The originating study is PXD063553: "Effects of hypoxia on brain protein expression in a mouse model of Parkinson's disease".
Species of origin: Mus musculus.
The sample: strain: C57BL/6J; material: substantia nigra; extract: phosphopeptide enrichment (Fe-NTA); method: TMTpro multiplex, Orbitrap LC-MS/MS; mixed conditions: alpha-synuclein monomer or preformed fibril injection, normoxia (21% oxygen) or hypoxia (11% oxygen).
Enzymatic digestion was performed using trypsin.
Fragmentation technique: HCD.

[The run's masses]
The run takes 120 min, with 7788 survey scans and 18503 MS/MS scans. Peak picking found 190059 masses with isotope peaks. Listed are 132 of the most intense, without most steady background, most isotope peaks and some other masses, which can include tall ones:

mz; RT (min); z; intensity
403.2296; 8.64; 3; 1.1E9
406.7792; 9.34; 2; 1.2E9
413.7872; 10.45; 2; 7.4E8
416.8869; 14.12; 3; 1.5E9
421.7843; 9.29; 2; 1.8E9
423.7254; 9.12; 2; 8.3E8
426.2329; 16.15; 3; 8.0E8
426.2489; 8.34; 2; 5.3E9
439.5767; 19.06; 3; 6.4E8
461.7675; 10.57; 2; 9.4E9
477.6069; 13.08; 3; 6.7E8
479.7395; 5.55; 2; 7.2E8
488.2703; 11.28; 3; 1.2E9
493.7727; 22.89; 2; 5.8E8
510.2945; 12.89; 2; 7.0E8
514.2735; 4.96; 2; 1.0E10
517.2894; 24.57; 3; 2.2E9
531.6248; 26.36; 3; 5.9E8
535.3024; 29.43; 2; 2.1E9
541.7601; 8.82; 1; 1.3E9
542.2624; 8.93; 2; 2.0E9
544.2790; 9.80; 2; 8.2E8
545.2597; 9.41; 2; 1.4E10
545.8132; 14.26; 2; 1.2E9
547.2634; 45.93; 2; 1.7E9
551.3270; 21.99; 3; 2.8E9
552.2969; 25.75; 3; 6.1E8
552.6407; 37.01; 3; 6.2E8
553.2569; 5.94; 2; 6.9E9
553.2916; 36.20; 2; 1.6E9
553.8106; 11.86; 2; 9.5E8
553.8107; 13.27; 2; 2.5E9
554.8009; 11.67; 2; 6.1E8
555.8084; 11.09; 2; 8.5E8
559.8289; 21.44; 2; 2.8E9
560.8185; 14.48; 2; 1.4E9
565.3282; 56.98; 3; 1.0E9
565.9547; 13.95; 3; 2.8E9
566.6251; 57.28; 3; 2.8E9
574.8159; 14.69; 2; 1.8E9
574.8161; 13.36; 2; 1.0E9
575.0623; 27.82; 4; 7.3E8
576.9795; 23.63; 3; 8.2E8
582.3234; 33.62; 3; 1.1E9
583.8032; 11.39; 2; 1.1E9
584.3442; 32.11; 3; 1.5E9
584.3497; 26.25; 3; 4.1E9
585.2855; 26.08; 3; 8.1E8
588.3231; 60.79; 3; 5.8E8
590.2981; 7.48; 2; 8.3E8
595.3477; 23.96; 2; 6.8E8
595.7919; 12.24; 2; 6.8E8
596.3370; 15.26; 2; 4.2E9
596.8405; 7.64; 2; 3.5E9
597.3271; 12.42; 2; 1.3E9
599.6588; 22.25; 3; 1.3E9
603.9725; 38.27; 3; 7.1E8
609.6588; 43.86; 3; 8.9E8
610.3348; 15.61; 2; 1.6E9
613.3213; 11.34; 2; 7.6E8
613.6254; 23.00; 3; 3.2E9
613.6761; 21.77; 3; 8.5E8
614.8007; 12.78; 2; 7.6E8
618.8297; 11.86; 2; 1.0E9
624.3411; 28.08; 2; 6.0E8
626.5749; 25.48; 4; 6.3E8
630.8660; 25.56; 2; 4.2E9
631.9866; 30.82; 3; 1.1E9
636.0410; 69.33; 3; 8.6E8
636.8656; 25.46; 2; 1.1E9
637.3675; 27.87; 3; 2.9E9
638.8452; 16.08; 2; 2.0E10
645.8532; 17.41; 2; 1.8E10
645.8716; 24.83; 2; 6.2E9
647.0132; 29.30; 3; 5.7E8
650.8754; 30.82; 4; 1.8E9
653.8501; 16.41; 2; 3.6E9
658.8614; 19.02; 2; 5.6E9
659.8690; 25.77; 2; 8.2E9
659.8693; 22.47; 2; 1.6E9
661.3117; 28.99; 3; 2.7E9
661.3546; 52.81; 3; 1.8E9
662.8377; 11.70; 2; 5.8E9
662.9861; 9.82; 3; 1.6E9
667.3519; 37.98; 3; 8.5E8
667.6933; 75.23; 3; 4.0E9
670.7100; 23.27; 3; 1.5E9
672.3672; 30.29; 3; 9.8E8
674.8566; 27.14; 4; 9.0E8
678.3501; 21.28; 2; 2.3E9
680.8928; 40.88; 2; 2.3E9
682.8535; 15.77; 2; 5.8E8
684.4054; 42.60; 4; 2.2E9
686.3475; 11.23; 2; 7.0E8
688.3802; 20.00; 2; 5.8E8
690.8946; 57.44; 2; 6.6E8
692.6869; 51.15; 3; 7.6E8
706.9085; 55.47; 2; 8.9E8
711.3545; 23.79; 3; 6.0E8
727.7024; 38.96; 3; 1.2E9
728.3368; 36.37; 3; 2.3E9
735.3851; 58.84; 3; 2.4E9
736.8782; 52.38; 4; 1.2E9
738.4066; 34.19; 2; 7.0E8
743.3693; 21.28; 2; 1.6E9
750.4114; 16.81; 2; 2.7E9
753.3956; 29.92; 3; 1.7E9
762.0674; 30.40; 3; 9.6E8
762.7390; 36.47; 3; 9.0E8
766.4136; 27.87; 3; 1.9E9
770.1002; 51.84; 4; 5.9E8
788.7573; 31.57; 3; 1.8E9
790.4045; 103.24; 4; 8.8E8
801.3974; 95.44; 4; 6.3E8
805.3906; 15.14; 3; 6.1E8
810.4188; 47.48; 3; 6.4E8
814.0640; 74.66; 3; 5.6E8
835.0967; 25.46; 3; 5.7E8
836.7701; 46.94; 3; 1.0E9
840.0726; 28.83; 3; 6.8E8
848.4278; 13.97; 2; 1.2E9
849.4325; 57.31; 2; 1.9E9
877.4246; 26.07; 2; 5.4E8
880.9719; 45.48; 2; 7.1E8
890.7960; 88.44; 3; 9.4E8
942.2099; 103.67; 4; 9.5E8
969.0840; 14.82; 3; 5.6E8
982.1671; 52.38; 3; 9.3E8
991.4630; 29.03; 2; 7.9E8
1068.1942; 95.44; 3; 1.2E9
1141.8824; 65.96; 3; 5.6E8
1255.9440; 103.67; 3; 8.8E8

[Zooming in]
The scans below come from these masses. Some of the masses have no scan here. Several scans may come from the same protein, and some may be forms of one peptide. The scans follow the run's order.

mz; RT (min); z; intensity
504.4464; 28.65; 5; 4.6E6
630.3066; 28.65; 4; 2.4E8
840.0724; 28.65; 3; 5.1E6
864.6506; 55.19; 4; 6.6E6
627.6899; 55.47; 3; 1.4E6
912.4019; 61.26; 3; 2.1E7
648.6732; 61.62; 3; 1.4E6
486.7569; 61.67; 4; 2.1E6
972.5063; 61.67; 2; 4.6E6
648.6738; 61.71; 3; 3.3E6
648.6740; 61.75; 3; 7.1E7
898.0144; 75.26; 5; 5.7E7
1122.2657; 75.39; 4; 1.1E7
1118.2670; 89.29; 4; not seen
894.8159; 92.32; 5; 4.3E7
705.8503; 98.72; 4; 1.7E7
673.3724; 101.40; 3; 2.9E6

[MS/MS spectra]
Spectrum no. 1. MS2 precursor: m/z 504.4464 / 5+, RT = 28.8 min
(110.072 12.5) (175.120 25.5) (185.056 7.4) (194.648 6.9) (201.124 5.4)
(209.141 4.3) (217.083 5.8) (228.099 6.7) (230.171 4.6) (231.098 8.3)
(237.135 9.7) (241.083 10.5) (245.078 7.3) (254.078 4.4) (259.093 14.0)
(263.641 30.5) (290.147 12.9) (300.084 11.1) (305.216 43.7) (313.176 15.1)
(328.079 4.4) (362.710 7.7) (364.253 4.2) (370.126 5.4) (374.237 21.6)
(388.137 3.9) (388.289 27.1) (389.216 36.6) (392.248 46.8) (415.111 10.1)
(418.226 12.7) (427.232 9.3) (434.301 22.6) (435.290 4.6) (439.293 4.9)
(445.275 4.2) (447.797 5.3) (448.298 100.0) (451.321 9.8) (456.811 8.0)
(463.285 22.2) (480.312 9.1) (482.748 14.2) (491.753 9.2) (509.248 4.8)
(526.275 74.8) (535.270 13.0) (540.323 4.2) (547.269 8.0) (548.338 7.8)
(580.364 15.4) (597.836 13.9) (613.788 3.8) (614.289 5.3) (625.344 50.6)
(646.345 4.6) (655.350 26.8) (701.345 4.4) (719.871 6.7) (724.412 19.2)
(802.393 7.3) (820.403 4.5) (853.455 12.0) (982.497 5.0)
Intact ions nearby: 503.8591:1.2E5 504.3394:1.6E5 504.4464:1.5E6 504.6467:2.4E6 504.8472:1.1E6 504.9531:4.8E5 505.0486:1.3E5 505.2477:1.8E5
Matches:
1. (tmtpro)-SAK(tmtpro)DS(ph)DDEEEVVHVDR (strong)
2. (tmtpro)-S(ph)AK(tmtpro)DSDDEEEVVHVDR (very weak)
Protein: Syntaxin-1B (Stx1b, P61264)
Matched peaks, assuming the first:
mz,ion
175.120,y1
290.147,y2
389.216,y3
526.275,y4
263.641,y4^2+
625.344,y5
313.176,y5^2+
724.412,y6
362.710,y6^2+
853.455,y7
427.232,y7^2+
982.497,y8
491.753,y8^2+
613.788,y10^2+
392.248,b1
463.285,b2
448.298,b3^2+
509.248,y4-17
418.226,y7-18^2+
482.748,y8-18^2+
547.269,y9-18^2+
445.275,b2-18
439.293,b3-18^2+
540.323,b5-98^2+
597.836,b6-98^2+
655.350,b7-98^2+
719.871,b8-98^2+
364.253,a1
435.290,a2
209.141,internal VH-28
217.083,internal DE-28
231.098,internal EE-28
237.135,internal VH
241.083,internal EE-18
245.078,internal DE
259.093,internal EE
370.126,internal EEE-18
388.137,internal EEE
548.338,internal K(tmtpro)D
110.072,imm H
305.216,tag ion
614.289,y10^2+ M+1

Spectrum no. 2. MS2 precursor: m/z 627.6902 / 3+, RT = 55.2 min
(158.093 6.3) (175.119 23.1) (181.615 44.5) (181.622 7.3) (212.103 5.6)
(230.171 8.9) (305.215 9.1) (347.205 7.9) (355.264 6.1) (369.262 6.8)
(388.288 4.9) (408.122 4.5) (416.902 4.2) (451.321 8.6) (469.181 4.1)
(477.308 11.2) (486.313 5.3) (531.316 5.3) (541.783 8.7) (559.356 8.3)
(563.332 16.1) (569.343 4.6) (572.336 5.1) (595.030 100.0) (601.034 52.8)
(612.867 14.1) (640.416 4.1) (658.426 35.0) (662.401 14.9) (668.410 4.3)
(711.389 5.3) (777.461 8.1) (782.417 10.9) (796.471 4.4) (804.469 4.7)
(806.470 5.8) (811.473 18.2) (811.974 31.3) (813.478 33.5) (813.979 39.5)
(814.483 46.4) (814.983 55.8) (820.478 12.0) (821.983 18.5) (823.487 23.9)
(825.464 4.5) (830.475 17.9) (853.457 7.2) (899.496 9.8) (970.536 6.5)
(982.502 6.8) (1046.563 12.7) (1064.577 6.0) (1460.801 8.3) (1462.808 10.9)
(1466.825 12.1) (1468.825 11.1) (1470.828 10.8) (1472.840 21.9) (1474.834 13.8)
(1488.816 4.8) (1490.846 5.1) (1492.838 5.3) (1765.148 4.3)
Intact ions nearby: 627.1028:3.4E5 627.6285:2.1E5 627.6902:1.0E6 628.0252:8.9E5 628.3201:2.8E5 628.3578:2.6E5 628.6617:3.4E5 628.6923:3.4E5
Matches:
1. (tmtpro)-K(tmtpro)FS(ph)GDVVLTAR (very strong)
Protein: Carbonyl reductase [NADPH] 3 (Cbr3, Q8K354)
Matched peaks:
mz,ion
175.119,y1
347.205,y3
559.356,y5
658.426,y6
830.475,y8
369.262,b1^2+
711.389,b7^2+
158.093,y1-17
640.416,y6-18
899.496,y9-98
1046.563,y10-98
477.308,b3-98^2+
563.332,b5-98^2+
612.867,b6-98^2+
662.401,b7-98^2+
595.030,precursor-98^3+
305.215,tag ion

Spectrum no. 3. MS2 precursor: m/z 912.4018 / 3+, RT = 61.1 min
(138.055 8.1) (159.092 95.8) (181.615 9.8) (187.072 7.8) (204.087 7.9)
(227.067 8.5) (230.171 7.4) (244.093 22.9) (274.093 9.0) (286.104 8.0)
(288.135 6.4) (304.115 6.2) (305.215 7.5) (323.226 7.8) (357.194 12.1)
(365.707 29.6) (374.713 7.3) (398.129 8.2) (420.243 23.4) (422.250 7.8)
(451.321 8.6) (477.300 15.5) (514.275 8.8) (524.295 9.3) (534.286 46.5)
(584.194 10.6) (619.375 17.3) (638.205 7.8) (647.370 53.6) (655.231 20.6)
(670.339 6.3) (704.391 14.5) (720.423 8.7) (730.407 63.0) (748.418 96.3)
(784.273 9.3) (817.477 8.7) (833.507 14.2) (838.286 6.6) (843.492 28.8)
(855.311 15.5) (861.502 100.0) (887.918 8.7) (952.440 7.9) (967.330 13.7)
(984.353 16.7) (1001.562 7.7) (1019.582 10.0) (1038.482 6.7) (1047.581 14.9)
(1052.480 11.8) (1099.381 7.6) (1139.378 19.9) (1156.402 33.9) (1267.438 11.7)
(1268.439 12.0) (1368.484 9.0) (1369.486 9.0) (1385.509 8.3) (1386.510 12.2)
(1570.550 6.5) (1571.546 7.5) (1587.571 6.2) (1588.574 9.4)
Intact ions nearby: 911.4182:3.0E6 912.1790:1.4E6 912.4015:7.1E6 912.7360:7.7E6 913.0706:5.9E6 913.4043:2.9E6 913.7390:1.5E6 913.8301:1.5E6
Matches:
1. (tmtpro)-DNLTLWTSDTQGDEAEAGEGGEN plus a sodium ion in place of a proton (+21.982 Da), site not determined (strong)
Protein: 14-3-3 protein zeta/delta (Ywhaz, P63101)
Matched peaks:
mz,ion
584.194,y6
655.231,y7
784.273,y8
855.311,y9
984.353,y10
1099.381,y11
1156.402,y12
1385.509,y14
1587.571,y16
420.243,b1
534.286,b2
647.370,b3
748.418,b4
861.502,b5
1047.581,b6
244.093,y2-18
638.205,y7-17
838.286,y9-17
967.330,y10-17
1139.378,y12-17
1267.438,y13-17
1368.484,y14-17
1570.550,y16-17
730.407,b4-18
843.492,b5-18
619.375,a3
720.423,a4
833.507,a5
1019.582,a6
187.072,internal GE
286.104,internal TSD-18
288.135,internal WT
304.115,internal TSD
159.092,imm W
305.215,tag ion
1268.439,y13-17 M+1
1369.486,y14-17 M+1
1386.510,y14 M+1
1571.546,y16-17 M+1
1588.574,y16 M+1

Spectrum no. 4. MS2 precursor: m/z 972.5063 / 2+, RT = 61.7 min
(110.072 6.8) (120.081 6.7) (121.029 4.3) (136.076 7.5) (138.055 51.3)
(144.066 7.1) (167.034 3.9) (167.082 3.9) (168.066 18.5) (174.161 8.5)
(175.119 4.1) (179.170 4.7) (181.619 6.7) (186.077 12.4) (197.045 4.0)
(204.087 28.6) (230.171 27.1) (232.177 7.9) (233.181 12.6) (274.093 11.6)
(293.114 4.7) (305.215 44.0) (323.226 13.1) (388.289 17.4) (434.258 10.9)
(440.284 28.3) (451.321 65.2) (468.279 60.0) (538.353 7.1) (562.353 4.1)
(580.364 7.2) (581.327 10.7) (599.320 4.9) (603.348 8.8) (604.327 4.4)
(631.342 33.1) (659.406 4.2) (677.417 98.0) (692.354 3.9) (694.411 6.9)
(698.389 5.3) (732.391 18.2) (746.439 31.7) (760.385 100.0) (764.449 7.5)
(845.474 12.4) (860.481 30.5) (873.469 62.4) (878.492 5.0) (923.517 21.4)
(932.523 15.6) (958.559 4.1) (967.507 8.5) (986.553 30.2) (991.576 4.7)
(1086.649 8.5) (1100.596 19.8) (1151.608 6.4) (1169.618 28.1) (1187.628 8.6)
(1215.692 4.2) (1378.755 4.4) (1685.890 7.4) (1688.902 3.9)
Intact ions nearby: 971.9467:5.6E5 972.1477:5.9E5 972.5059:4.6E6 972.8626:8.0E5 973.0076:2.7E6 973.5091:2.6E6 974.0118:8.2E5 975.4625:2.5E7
Matches:
1. (tmtpro)-YYEILNS(ph)PEK(tmtpro) (very strong)
Protein: 14-3-3 protein zeta/delta (Ywhaz, P63101) (or a close relative)
Matched peaks:
mz,ion
451.321,y1
580.364,y2
677.417,y3
468.279,b1
631.342,b2
760.385,b3
873.469,b4
986.553,b5
1100.596,b6
562.353,y2-18
659.406,y3-18
746.439,y4-98
860.481,y5-98
1086.649,y7-98
1215.692,y8-98
1378.755,y9-98
1169.618,b7-98
440.284,a1
603.348,a2
732.391,a3
845.474,a4
958.559,a5
923.517,precursor-98^2+
293.114,internal YE
136.076,imm Y
305.215,tag ion

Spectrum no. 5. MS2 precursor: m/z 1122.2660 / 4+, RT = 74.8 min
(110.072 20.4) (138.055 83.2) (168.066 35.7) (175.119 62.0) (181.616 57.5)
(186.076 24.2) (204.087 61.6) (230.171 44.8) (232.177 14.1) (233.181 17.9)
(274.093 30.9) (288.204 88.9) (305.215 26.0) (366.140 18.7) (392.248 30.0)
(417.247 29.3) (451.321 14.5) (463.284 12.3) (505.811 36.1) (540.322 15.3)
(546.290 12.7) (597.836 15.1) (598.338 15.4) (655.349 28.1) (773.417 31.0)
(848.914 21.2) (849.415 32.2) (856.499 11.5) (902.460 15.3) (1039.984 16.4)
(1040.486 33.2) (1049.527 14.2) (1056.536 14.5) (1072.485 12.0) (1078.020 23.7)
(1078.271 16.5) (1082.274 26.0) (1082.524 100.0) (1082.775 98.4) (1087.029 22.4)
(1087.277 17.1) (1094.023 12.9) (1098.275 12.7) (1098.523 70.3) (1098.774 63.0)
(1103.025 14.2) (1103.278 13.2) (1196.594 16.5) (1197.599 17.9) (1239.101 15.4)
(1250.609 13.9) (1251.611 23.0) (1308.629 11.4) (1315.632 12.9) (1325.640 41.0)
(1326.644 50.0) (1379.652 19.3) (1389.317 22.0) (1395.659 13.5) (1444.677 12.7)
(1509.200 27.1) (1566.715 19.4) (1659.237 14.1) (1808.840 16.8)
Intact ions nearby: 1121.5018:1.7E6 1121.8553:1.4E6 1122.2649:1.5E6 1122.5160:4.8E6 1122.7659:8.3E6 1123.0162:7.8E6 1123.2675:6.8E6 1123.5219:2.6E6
Relative to scan 1, this peptide measures about 1967.84 Da heavier. Recurring here: scan 1's b1, b2 and y1.
Matches:
1. (tmtpro)-SAK(tmtpro)DS(ph)DDEEEVVHVDRDHFM(ox)DEFFEQVEEIR (very strong)
Protein: Syntaxin-1B (Stx1b, P61264)
Matched peaks:
mz,ion
175.119,y1
288.204,y2
417.247,y3
546.290,y4
773.417,y6
902.460,y7
1049.527,y8
1196.594,y9
1325.640,y10
392.248,b1
463.284,b2
505.811,b4^2+
1250.609,b16^2+
540.322,b5-98^2+
597.836,b6-98^2+
655.349,b7-98^2+
848.914,b10-98^2+
110.072,imm H
305.215,tag ion
598.338,b6-98^2+ M+1
849.415,b10-98^2+ M+1
1197.599,y9 M+1
1326.644,y10 M+1

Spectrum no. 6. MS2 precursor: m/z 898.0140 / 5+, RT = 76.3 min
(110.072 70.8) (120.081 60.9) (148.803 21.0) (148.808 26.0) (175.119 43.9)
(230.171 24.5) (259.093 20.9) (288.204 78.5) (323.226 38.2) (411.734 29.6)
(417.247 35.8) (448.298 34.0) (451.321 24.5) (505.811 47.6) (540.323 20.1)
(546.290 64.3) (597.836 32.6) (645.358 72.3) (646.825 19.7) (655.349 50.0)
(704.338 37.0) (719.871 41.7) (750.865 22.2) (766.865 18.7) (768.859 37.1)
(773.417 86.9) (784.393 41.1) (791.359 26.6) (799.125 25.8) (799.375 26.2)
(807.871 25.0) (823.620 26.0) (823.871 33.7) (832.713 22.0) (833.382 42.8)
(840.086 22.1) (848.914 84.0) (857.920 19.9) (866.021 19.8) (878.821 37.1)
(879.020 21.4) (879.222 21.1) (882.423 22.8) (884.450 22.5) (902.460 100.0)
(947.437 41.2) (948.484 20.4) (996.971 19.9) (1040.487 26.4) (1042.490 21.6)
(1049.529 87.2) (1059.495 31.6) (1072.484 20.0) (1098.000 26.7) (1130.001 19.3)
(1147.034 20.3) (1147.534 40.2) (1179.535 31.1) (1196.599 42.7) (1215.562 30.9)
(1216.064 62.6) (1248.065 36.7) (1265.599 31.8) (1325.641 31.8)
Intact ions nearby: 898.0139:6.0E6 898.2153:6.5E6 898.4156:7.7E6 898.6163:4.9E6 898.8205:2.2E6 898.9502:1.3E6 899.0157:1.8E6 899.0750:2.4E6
Same neutral mass as scan 5, in a different charge state, but 2 min later. Shared peaks include that scan's y2, y3, y4, y6, y7, y8, y9 and y10.
Matches:
1. (tmtpro)-SAK(tmtpro)DS(ph)DDEEEVVHVDRDHFM(ox)DEFFEQVEEIR (strong)
2. (tmtpro)-S(ph)AK(tmtpro)DSDDEEEVVHVDRDHFM(ox)DEFFEQVEEIR (very weak)
Protein: Syntaxin-1B (Stx1b, P61264)
Matched peaks, assuming the first:
mz,ion
175.119,y1
288.204,y2
417.247,y3
546.290,y4
645.358,y5
773.417,y6
902.460,y7
1049.529,y8
1196.599,y9
1325.641,y10
448.298,b3^2+
505.811,b4^2+
646.825,b6^2+
704.338,b7^2+
768.859,b8^2+
833.382,b9^2+
947.437,b11^2+
996.971,b12^2+
884.450,y7-18
540.323,b5-98^2+
597.836,b6-98^2+
655.349,b7-98^2+
719.871,b8-98^2+
784.393,b9-98^2+
848.914,b10-98^2+
259.093,internal EE
110.072,imm H
120.081,imm F

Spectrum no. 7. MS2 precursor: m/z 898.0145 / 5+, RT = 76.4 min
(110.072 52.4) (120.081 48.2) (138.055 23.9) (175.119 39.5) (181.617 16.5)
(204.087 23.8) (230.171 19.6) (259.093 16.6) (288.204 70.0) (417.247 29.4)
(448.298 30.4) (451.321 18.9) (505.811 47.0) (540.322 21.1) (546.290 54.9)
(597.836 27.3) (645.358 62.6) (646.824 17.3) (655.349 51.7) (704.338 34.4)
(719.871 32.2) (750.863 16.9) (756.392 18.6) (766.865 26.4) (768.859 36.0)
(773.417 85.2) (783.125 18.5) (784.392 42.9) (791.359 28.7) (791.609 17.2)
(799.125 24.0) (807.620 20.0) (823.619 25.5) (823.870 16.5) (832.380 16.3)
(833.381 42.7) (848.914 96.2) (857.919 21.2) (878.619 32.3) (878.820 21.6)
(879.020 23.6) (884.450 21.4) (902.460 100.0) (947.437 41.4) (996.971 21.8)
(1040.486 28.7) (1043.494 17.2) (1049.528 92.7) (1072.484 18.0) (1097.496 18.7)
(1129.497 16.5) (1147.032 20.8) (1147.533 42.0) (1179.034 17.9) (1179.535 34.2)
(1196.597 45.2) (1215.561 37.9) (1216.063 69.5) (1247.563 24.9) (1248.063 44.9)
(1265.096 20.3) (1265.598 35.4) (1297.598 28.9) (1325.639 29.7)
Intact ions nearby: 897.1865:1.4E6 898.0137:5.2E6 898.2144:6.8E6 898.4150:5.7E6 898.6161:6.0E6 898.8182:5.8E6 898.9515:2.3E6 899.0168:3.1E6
The same neutral mass as scan 5, at another charge, but 2 min later. Recurring here: scan 5's y2, y3, y4, y6, y7, y8, y9 and y10.
Matches:
1. (tmtpro)-SAK(tmtpro)DS(ph)DDEEEVVHVDRDHFM(ox)DEFFEQVEEIR (strong)
2. (tmtpro)-S(ph)AK(tmtpro)DSDDEEEVVHVDRDHFM(ox)DEFFEQVEEIR (very weak)
Protein: Syntaxin-1B (Stx1b, P61264)
Matched peaks, assuming the first:
mz,ion
175.119,y1
288.204,y2
417.247,y3
546.290,y4
645.358,y5
773.417,y6
902.460,y7
1049.528,y8
1196.597,y9
1325.639,y10
1129.497,y17^2+
1179.034,y18^2+
1247.563,y19^2+
448.298,b3^2+
505.811,b4^2+
646.824,b6^2+
704.338,b7^2+
768.859,b8^2+
833.381,b9^2+
947.437,b11^2+
996.971,b12^2+
1097.496,b22^3+
756.392,y6-17
884.450,y7-18
1147.032,y18-64^2+
1215.561,y19-64^2+
540.322,b5-98^2+
597.836,b6-98^2+
655.349,b7-98^2+
719.871,b8-98^2+
784.392,b9-98^2+
848.914,b10-98^2+
259.093,internal EE
110.072,imm H
120.081,imm F
1147.533,y18-64^2+ M+1
1179.535,y18^2+ M+1
1216.063,y19-64^2+ M+1
1248.063,y19^2+ M+1

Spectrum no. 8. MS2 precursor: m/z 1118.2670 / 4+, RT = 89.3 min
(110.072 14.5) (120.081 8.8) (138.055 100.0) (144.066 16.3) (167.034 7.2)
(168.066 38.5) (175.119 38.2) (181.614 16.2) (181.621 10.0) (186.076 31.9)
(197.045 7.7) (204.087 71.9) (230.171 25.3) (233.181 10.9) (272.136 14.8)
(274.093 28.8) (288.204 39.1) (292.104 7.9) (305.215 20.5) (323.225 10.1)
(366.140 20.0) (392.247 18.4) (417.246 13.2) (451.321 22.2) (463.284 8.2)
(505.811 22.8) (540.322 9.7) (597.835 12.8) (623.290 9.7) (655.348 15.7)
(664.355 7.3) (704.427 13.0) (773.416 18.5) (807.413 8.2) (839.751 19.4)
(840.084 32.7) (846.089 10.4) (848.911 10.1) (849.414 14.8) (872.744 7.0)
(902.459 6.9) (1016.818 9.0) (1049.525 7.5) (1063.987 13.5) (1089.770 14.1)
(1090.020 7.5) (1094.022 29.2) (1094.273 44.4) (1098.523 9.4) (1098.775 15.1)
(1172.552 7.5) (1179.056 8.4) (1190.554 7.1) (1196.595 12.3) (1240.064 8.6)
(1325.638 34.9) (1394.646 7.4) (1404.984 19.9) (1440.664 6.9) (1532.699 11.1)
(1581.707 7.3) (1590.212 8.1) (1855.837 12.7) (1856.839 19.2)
Against scan 6, this peptide measures about 15.99 Da lighter. Recurring here: scan 6's y1, y2, y3, y6, y7, y8, y9 and y10.
Matches:
1. (tmtpro)-SAK(tmtpro)DS(ph)DDEEEVVHVDRDHFMDEFFEQVEEIR (very strong)
Protein: Syntaxin-1B (Stx1b, P61264)
Matched peaks:
mz,ion
175.119,y1
288.204,y2
417.246,y3
773.416,y6
902.459,y7
1049.525,y8
1196.595,y9
1325.638,y10
1440.664,y11
1855.837,y14
1063.987,y16^2+
392.247,b1
463.284,b2
505.811,b4^2+
1172.552,b15^2+
1394.646,y22-17^2+
540.322,b5-98^2+
597.835,b6-98^2+
655.348,b7-98^2+
848.911,b10-98^2+
110.072,imm H
120.081,imm F
305.215,tag ion
849.414,b10-98^2+ M+1
1856.839,y14 M+1

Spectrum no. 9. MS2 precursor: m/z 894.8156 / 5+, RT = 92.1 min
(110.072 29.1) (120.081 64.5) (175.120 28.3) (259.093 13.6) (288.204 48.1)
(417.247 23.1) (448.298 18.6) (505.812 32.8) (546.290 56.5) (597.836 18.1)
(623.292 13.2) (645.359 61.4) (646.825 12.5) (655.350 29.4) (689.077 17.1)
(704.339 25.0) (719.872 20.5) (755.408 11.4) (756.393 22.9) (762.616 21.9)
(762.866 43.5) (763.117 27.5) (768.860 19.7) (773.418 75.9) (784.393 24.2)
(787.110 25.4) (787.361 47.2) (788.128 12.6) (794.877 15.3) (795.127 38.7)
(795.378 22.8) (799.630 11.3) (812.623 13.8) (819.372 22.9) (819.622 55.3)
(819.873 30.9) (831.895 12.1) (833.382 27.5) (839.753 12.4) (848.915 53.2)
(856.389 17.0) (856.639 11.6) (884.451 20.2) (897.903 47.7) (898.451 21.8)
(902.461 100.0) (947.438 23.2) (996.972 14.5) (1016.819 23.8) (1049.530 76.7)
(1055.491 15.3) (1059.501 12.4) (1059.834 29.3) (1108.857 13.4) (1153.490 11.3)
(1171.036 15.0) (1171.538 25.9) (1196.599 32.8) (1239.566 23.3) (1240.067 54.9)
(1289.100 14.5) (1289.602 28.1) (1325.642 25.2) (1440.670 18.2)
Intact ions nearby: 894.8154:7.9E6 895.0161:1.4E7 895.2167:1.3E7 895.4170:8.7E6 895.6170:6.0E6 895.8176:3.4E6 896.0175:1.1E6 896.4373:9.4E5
The same neutral mass as scan 8, in a different charge state, but 3 min later. Recurring here: that scan's y2, y3, y6, y7, y8, y9, y10 and y11.
Matches:
1. (tmtpro)-SAK(tmtpro)DS(ph)DDEEEVVHVDRDHFMDEFFEQVEEIR (strong)
2. (tmtpro)-S(ph)AK(tmtpro)DSDDEEEVVHVDRDHFMDEFFEQVEEIR (very weak)
Protein: Syntaxin-1B (Stx1b, P61264)
Matched peaks, assuming the first:
mz,ion
175.120,y1
288.204,y2
417.247,y3
546.290,y4
645.359,y5
773.418,y6
902.461,y7
1049.530,y8
1196.599,y9
1325.642,y10
1440.670,y11
1171.036,y18^2+
1239.566,y19^2+
1289.100,y20^2+
448.298,b3^2+
505.812,b4^2+
646.825,b6^2+
704.339,b7^2+
768.860,b8^2+
833.382,b9^2+
897.903,b10^2+
947.438,b11^2+
996.972,b12^2+
755.408,y6-18
756.393,y6-17
884.451,y7-18
597.836,b6-98^2+
655.350,b7-98^2+
719.872,b8-98^2+
784.393,b9-98^2+
848.915,b10-98^2+
898.451,b11-98^2+
259.093,internal EE
110.072,imm H
120.081,imm F
1171.538,y18^2+ M+1
1240.067,y19^2+ M+1
1289.602,y20^2+ M+1

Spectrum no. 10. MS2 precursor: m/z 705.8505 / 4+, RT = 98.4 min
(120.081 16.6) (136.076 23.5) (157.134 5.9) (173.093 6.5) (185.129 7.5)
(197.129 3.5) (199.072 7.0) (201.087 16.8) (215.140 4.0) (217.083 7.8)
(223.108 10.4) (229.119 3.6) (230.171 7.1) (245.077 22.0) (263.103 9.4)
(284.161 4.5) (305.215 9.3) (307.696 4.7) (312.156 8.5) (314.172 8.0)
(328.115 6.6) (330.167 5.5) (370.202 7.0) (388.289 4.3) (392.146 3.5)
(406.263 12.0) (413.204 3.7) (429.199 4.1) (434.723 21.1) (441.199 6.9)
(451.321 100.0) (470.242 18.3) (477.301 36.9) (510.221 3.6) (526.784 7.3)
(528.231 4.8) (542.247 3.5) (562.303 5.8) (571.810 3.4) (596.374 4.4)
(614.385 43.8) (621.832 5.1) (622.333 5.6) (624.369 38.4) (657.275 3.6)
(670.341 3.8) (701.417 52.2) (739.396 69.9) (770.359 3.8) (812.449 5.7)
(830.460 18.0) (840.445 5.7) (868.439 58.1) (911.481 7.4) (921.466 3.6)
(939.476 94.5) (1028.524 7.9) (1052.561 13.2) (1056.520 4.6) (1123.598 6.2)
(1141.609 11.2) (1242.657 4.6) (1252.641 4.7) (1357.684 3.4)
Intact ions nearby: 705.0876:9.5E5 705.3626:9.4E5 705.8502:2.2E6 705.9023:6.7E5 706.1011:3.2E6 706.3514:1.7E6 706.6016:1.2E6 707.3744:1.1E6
Matches:
1. (tmtpro)-TAFDEAIAELDTLS(ph)EESYK(tmtpro) (very strong)
Protein: 14-3-3 protein zeta/delta (Ywhaz, P63101)
Matched peaks:
mz,ion
451.321,y1
614.385,y2
307.696,y2^2+
701.417,y3
830.460,y4
406.263,b1
477.301,b2
624.369,b3
739.396,b4
868.439,b5
939.476,b6
1052.561,b7
1123.598,b8
1252.641,b9
812.449,y4-18
1028.524,y6-98
1141.609,y7-98
1242.657,y8-98
621.832,y8-98^2+
1357.684,y9-98
921.466,b6-18
596.374,a3
840.445,a5
911.481,a6
157.134,internal AI-28
173.093,internal EA-28
185.129,internal AI
197.129,internal TL-18
199.072,internal DT-18
201.087,internal EA
215.140,internal TL
217.083,internal DT
229.119,internal LD
245.077,internal DE
263.103,internal FD
312.156,internal LDT-18
314.172,internal EAI
330.167,internal LDT
392.146,internal FDE
429.199,internal DEAI
120.081,imm F
136.076,imm Y
305.215,tag ion
622.333,y8-98^2+ M+1

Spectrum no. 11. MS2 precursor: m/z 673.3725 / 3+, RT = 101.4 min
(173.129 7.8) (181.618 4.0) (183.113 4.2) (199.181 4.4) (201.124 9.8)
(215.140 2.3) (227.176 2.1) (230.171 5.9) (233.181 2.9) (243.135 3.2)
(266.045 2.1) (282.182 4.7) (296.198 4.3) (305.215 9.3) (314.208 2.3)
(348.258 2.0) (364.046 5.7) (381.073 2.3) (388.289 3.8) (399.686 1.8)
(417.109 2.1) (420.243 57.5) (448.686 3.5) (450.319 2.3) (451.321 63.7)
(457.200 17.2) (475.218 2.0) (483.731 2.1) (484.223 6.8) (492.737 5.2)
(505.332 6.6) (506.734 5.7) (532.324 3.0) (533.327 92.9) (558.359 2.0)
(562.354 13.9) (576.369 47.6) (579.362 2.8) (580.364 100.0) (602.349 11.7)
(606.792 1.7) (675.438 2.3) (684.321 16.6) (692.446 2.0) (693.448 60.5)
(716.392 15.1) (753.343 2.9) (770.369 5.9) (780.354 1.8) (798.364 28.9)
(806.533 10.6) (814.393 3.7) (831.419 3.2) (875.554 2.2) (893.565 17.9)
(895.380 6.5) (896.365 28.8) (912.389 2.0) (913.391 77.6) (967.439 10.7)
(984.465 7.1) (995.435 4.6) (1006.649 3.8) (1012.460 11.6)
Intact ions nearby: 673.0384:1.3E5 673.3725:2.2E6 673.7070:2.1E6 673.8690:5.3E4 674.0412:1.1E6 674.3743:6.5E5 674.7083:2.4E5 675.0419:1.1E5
Matches:
1. (tmtpro)-DIC(triox)NDVLSLLEK(tmtpro) (strong)
Protein: 14-3-3 protein zeta/delta (Ywhaz, P63101)
Matched peaks:
mz,ion
451.321,y1
580.364,y2
693.448,y3
806.533,y4
893.565,y5
1006.649,y6
420.243,b1
533.327,b2
684.321,b3
798.364,b4
913.391,b5
1012.460,b6
562.354,y2-18
675.438,y3-18
875.554,y5-18
780.354,b4-18
895.380,b5-18
896.365,b5-17
995.435,b6-17
505.332,a2
770.369,a4
984.465,a6
173.129,internal LS-28
183.113,internal LS-18
199.181,internal LL-28
201.124,internal LS
215.140,internal LE-28
227.176,internal LL
243.135,internal LE
266.045,internal C(triox)N
296.198,internal LSL-18
314.208,internal LSL
381.073,internal C(triox)ND
305.215,tag ion

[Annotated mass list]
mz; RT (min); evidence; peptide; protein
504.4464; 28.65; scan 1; (tmtpro)-SAK(tmtpro)DS(ph)DDEEEVVHVDR (site uncertain); Stx1b
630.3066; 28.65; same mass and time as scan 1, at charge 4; (tmtpro)-SAK(tmtpro)DS(ph)DDEEEVVHVDR (site uncertain); Stx1b
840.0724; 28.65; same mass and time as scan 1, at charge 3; (tmtpro)-SAK(tmtpro)DS(ph)DDEEEVVHVDR (site uncertain); Stx1b
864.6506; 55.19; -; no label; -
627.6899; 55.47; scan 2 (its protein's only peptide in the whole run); (tmtpro)-K(tmtpro)FS(ph)GDVVLTAR; Cbr3 (rests on one peptide)
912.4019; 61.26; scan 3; (tmtpro)-DNLTLWTSDTQGDEAEAGEGGEN and a sodium ion in place of a proton (+21.982 Da), position not fixed by the fragments; Ywhaz
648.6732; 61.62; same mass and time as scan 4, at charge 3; (tmtpro)-YYEILNS(ph)PEK(tmtpro); Ywhaz (or a close relative)
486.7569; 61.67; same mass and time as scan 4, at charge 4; (tmtpro)-YYEILNS(ph)PEK(tmtpro); Ywhaz (or a close relative)
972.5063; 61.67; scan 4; (tmtpro)-YYEILNS(ph)PEK(tmtpro); Ywhaz (or a close relative)
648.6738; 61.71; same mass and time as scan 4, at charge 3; (tmtpro)-YYEILNS(ph)PEK(tmtpro); Ywhaz (or a close relative)
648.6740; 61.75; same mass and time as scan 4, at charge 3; (tmtpro)-YYEILNS(ph)PEK(tmtpro); Ywhaz (or a close relative)
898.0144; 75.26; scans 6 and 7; (tmtpro)-SAK(tmtpro)DS(ph)DDEEEVVHVDRDHFM(ox)DEFFEQVEEIR (site uncertain); Stx1b
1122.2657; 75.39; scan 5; (tmtpro)-SAK(tmtpro)DS(ph)DDEEEVVHVDRDHFM(ox)DEFFEQVEEIR; Stx1b
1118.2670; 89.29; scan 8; (tmtpro)-SAK(tmtpro)DS(ph)DDEEEVVHVDRDHFMDEFFEQVEEIR; Stx1b
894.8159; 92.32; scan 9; (tmtpro)-SAK(tmtpro)DS(ph)DDEEEVVHVDRDHFMDEFFEQVEEIR (site uncertain); Stx1b
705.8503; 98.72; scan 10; (tmtpro)-TAFDEAIAELDTLS(ph)EESYK(tmtpro); Ywhaz
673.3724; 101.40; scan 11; (tmtpro)-DIC(triox)NDVLSLLEK(tmtpro); Ywhaz

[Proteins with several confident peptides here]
- Scans 1, 5, 6, 7, 8 and 9: 2 peptides of Syntaxin-1B (Stx1b, P61264). These scans cover residues 10-40 of its 288 residues.
- Scans 3, 4, 10 and 11: 4 peptides of 14-3-3 protein zeta/delta (Ywhaz, P63101). These scans cover residues 92-103, 178-187, 194-212 and 223-245 of its 245 residues. 1 of the peptides could also come from a close relative.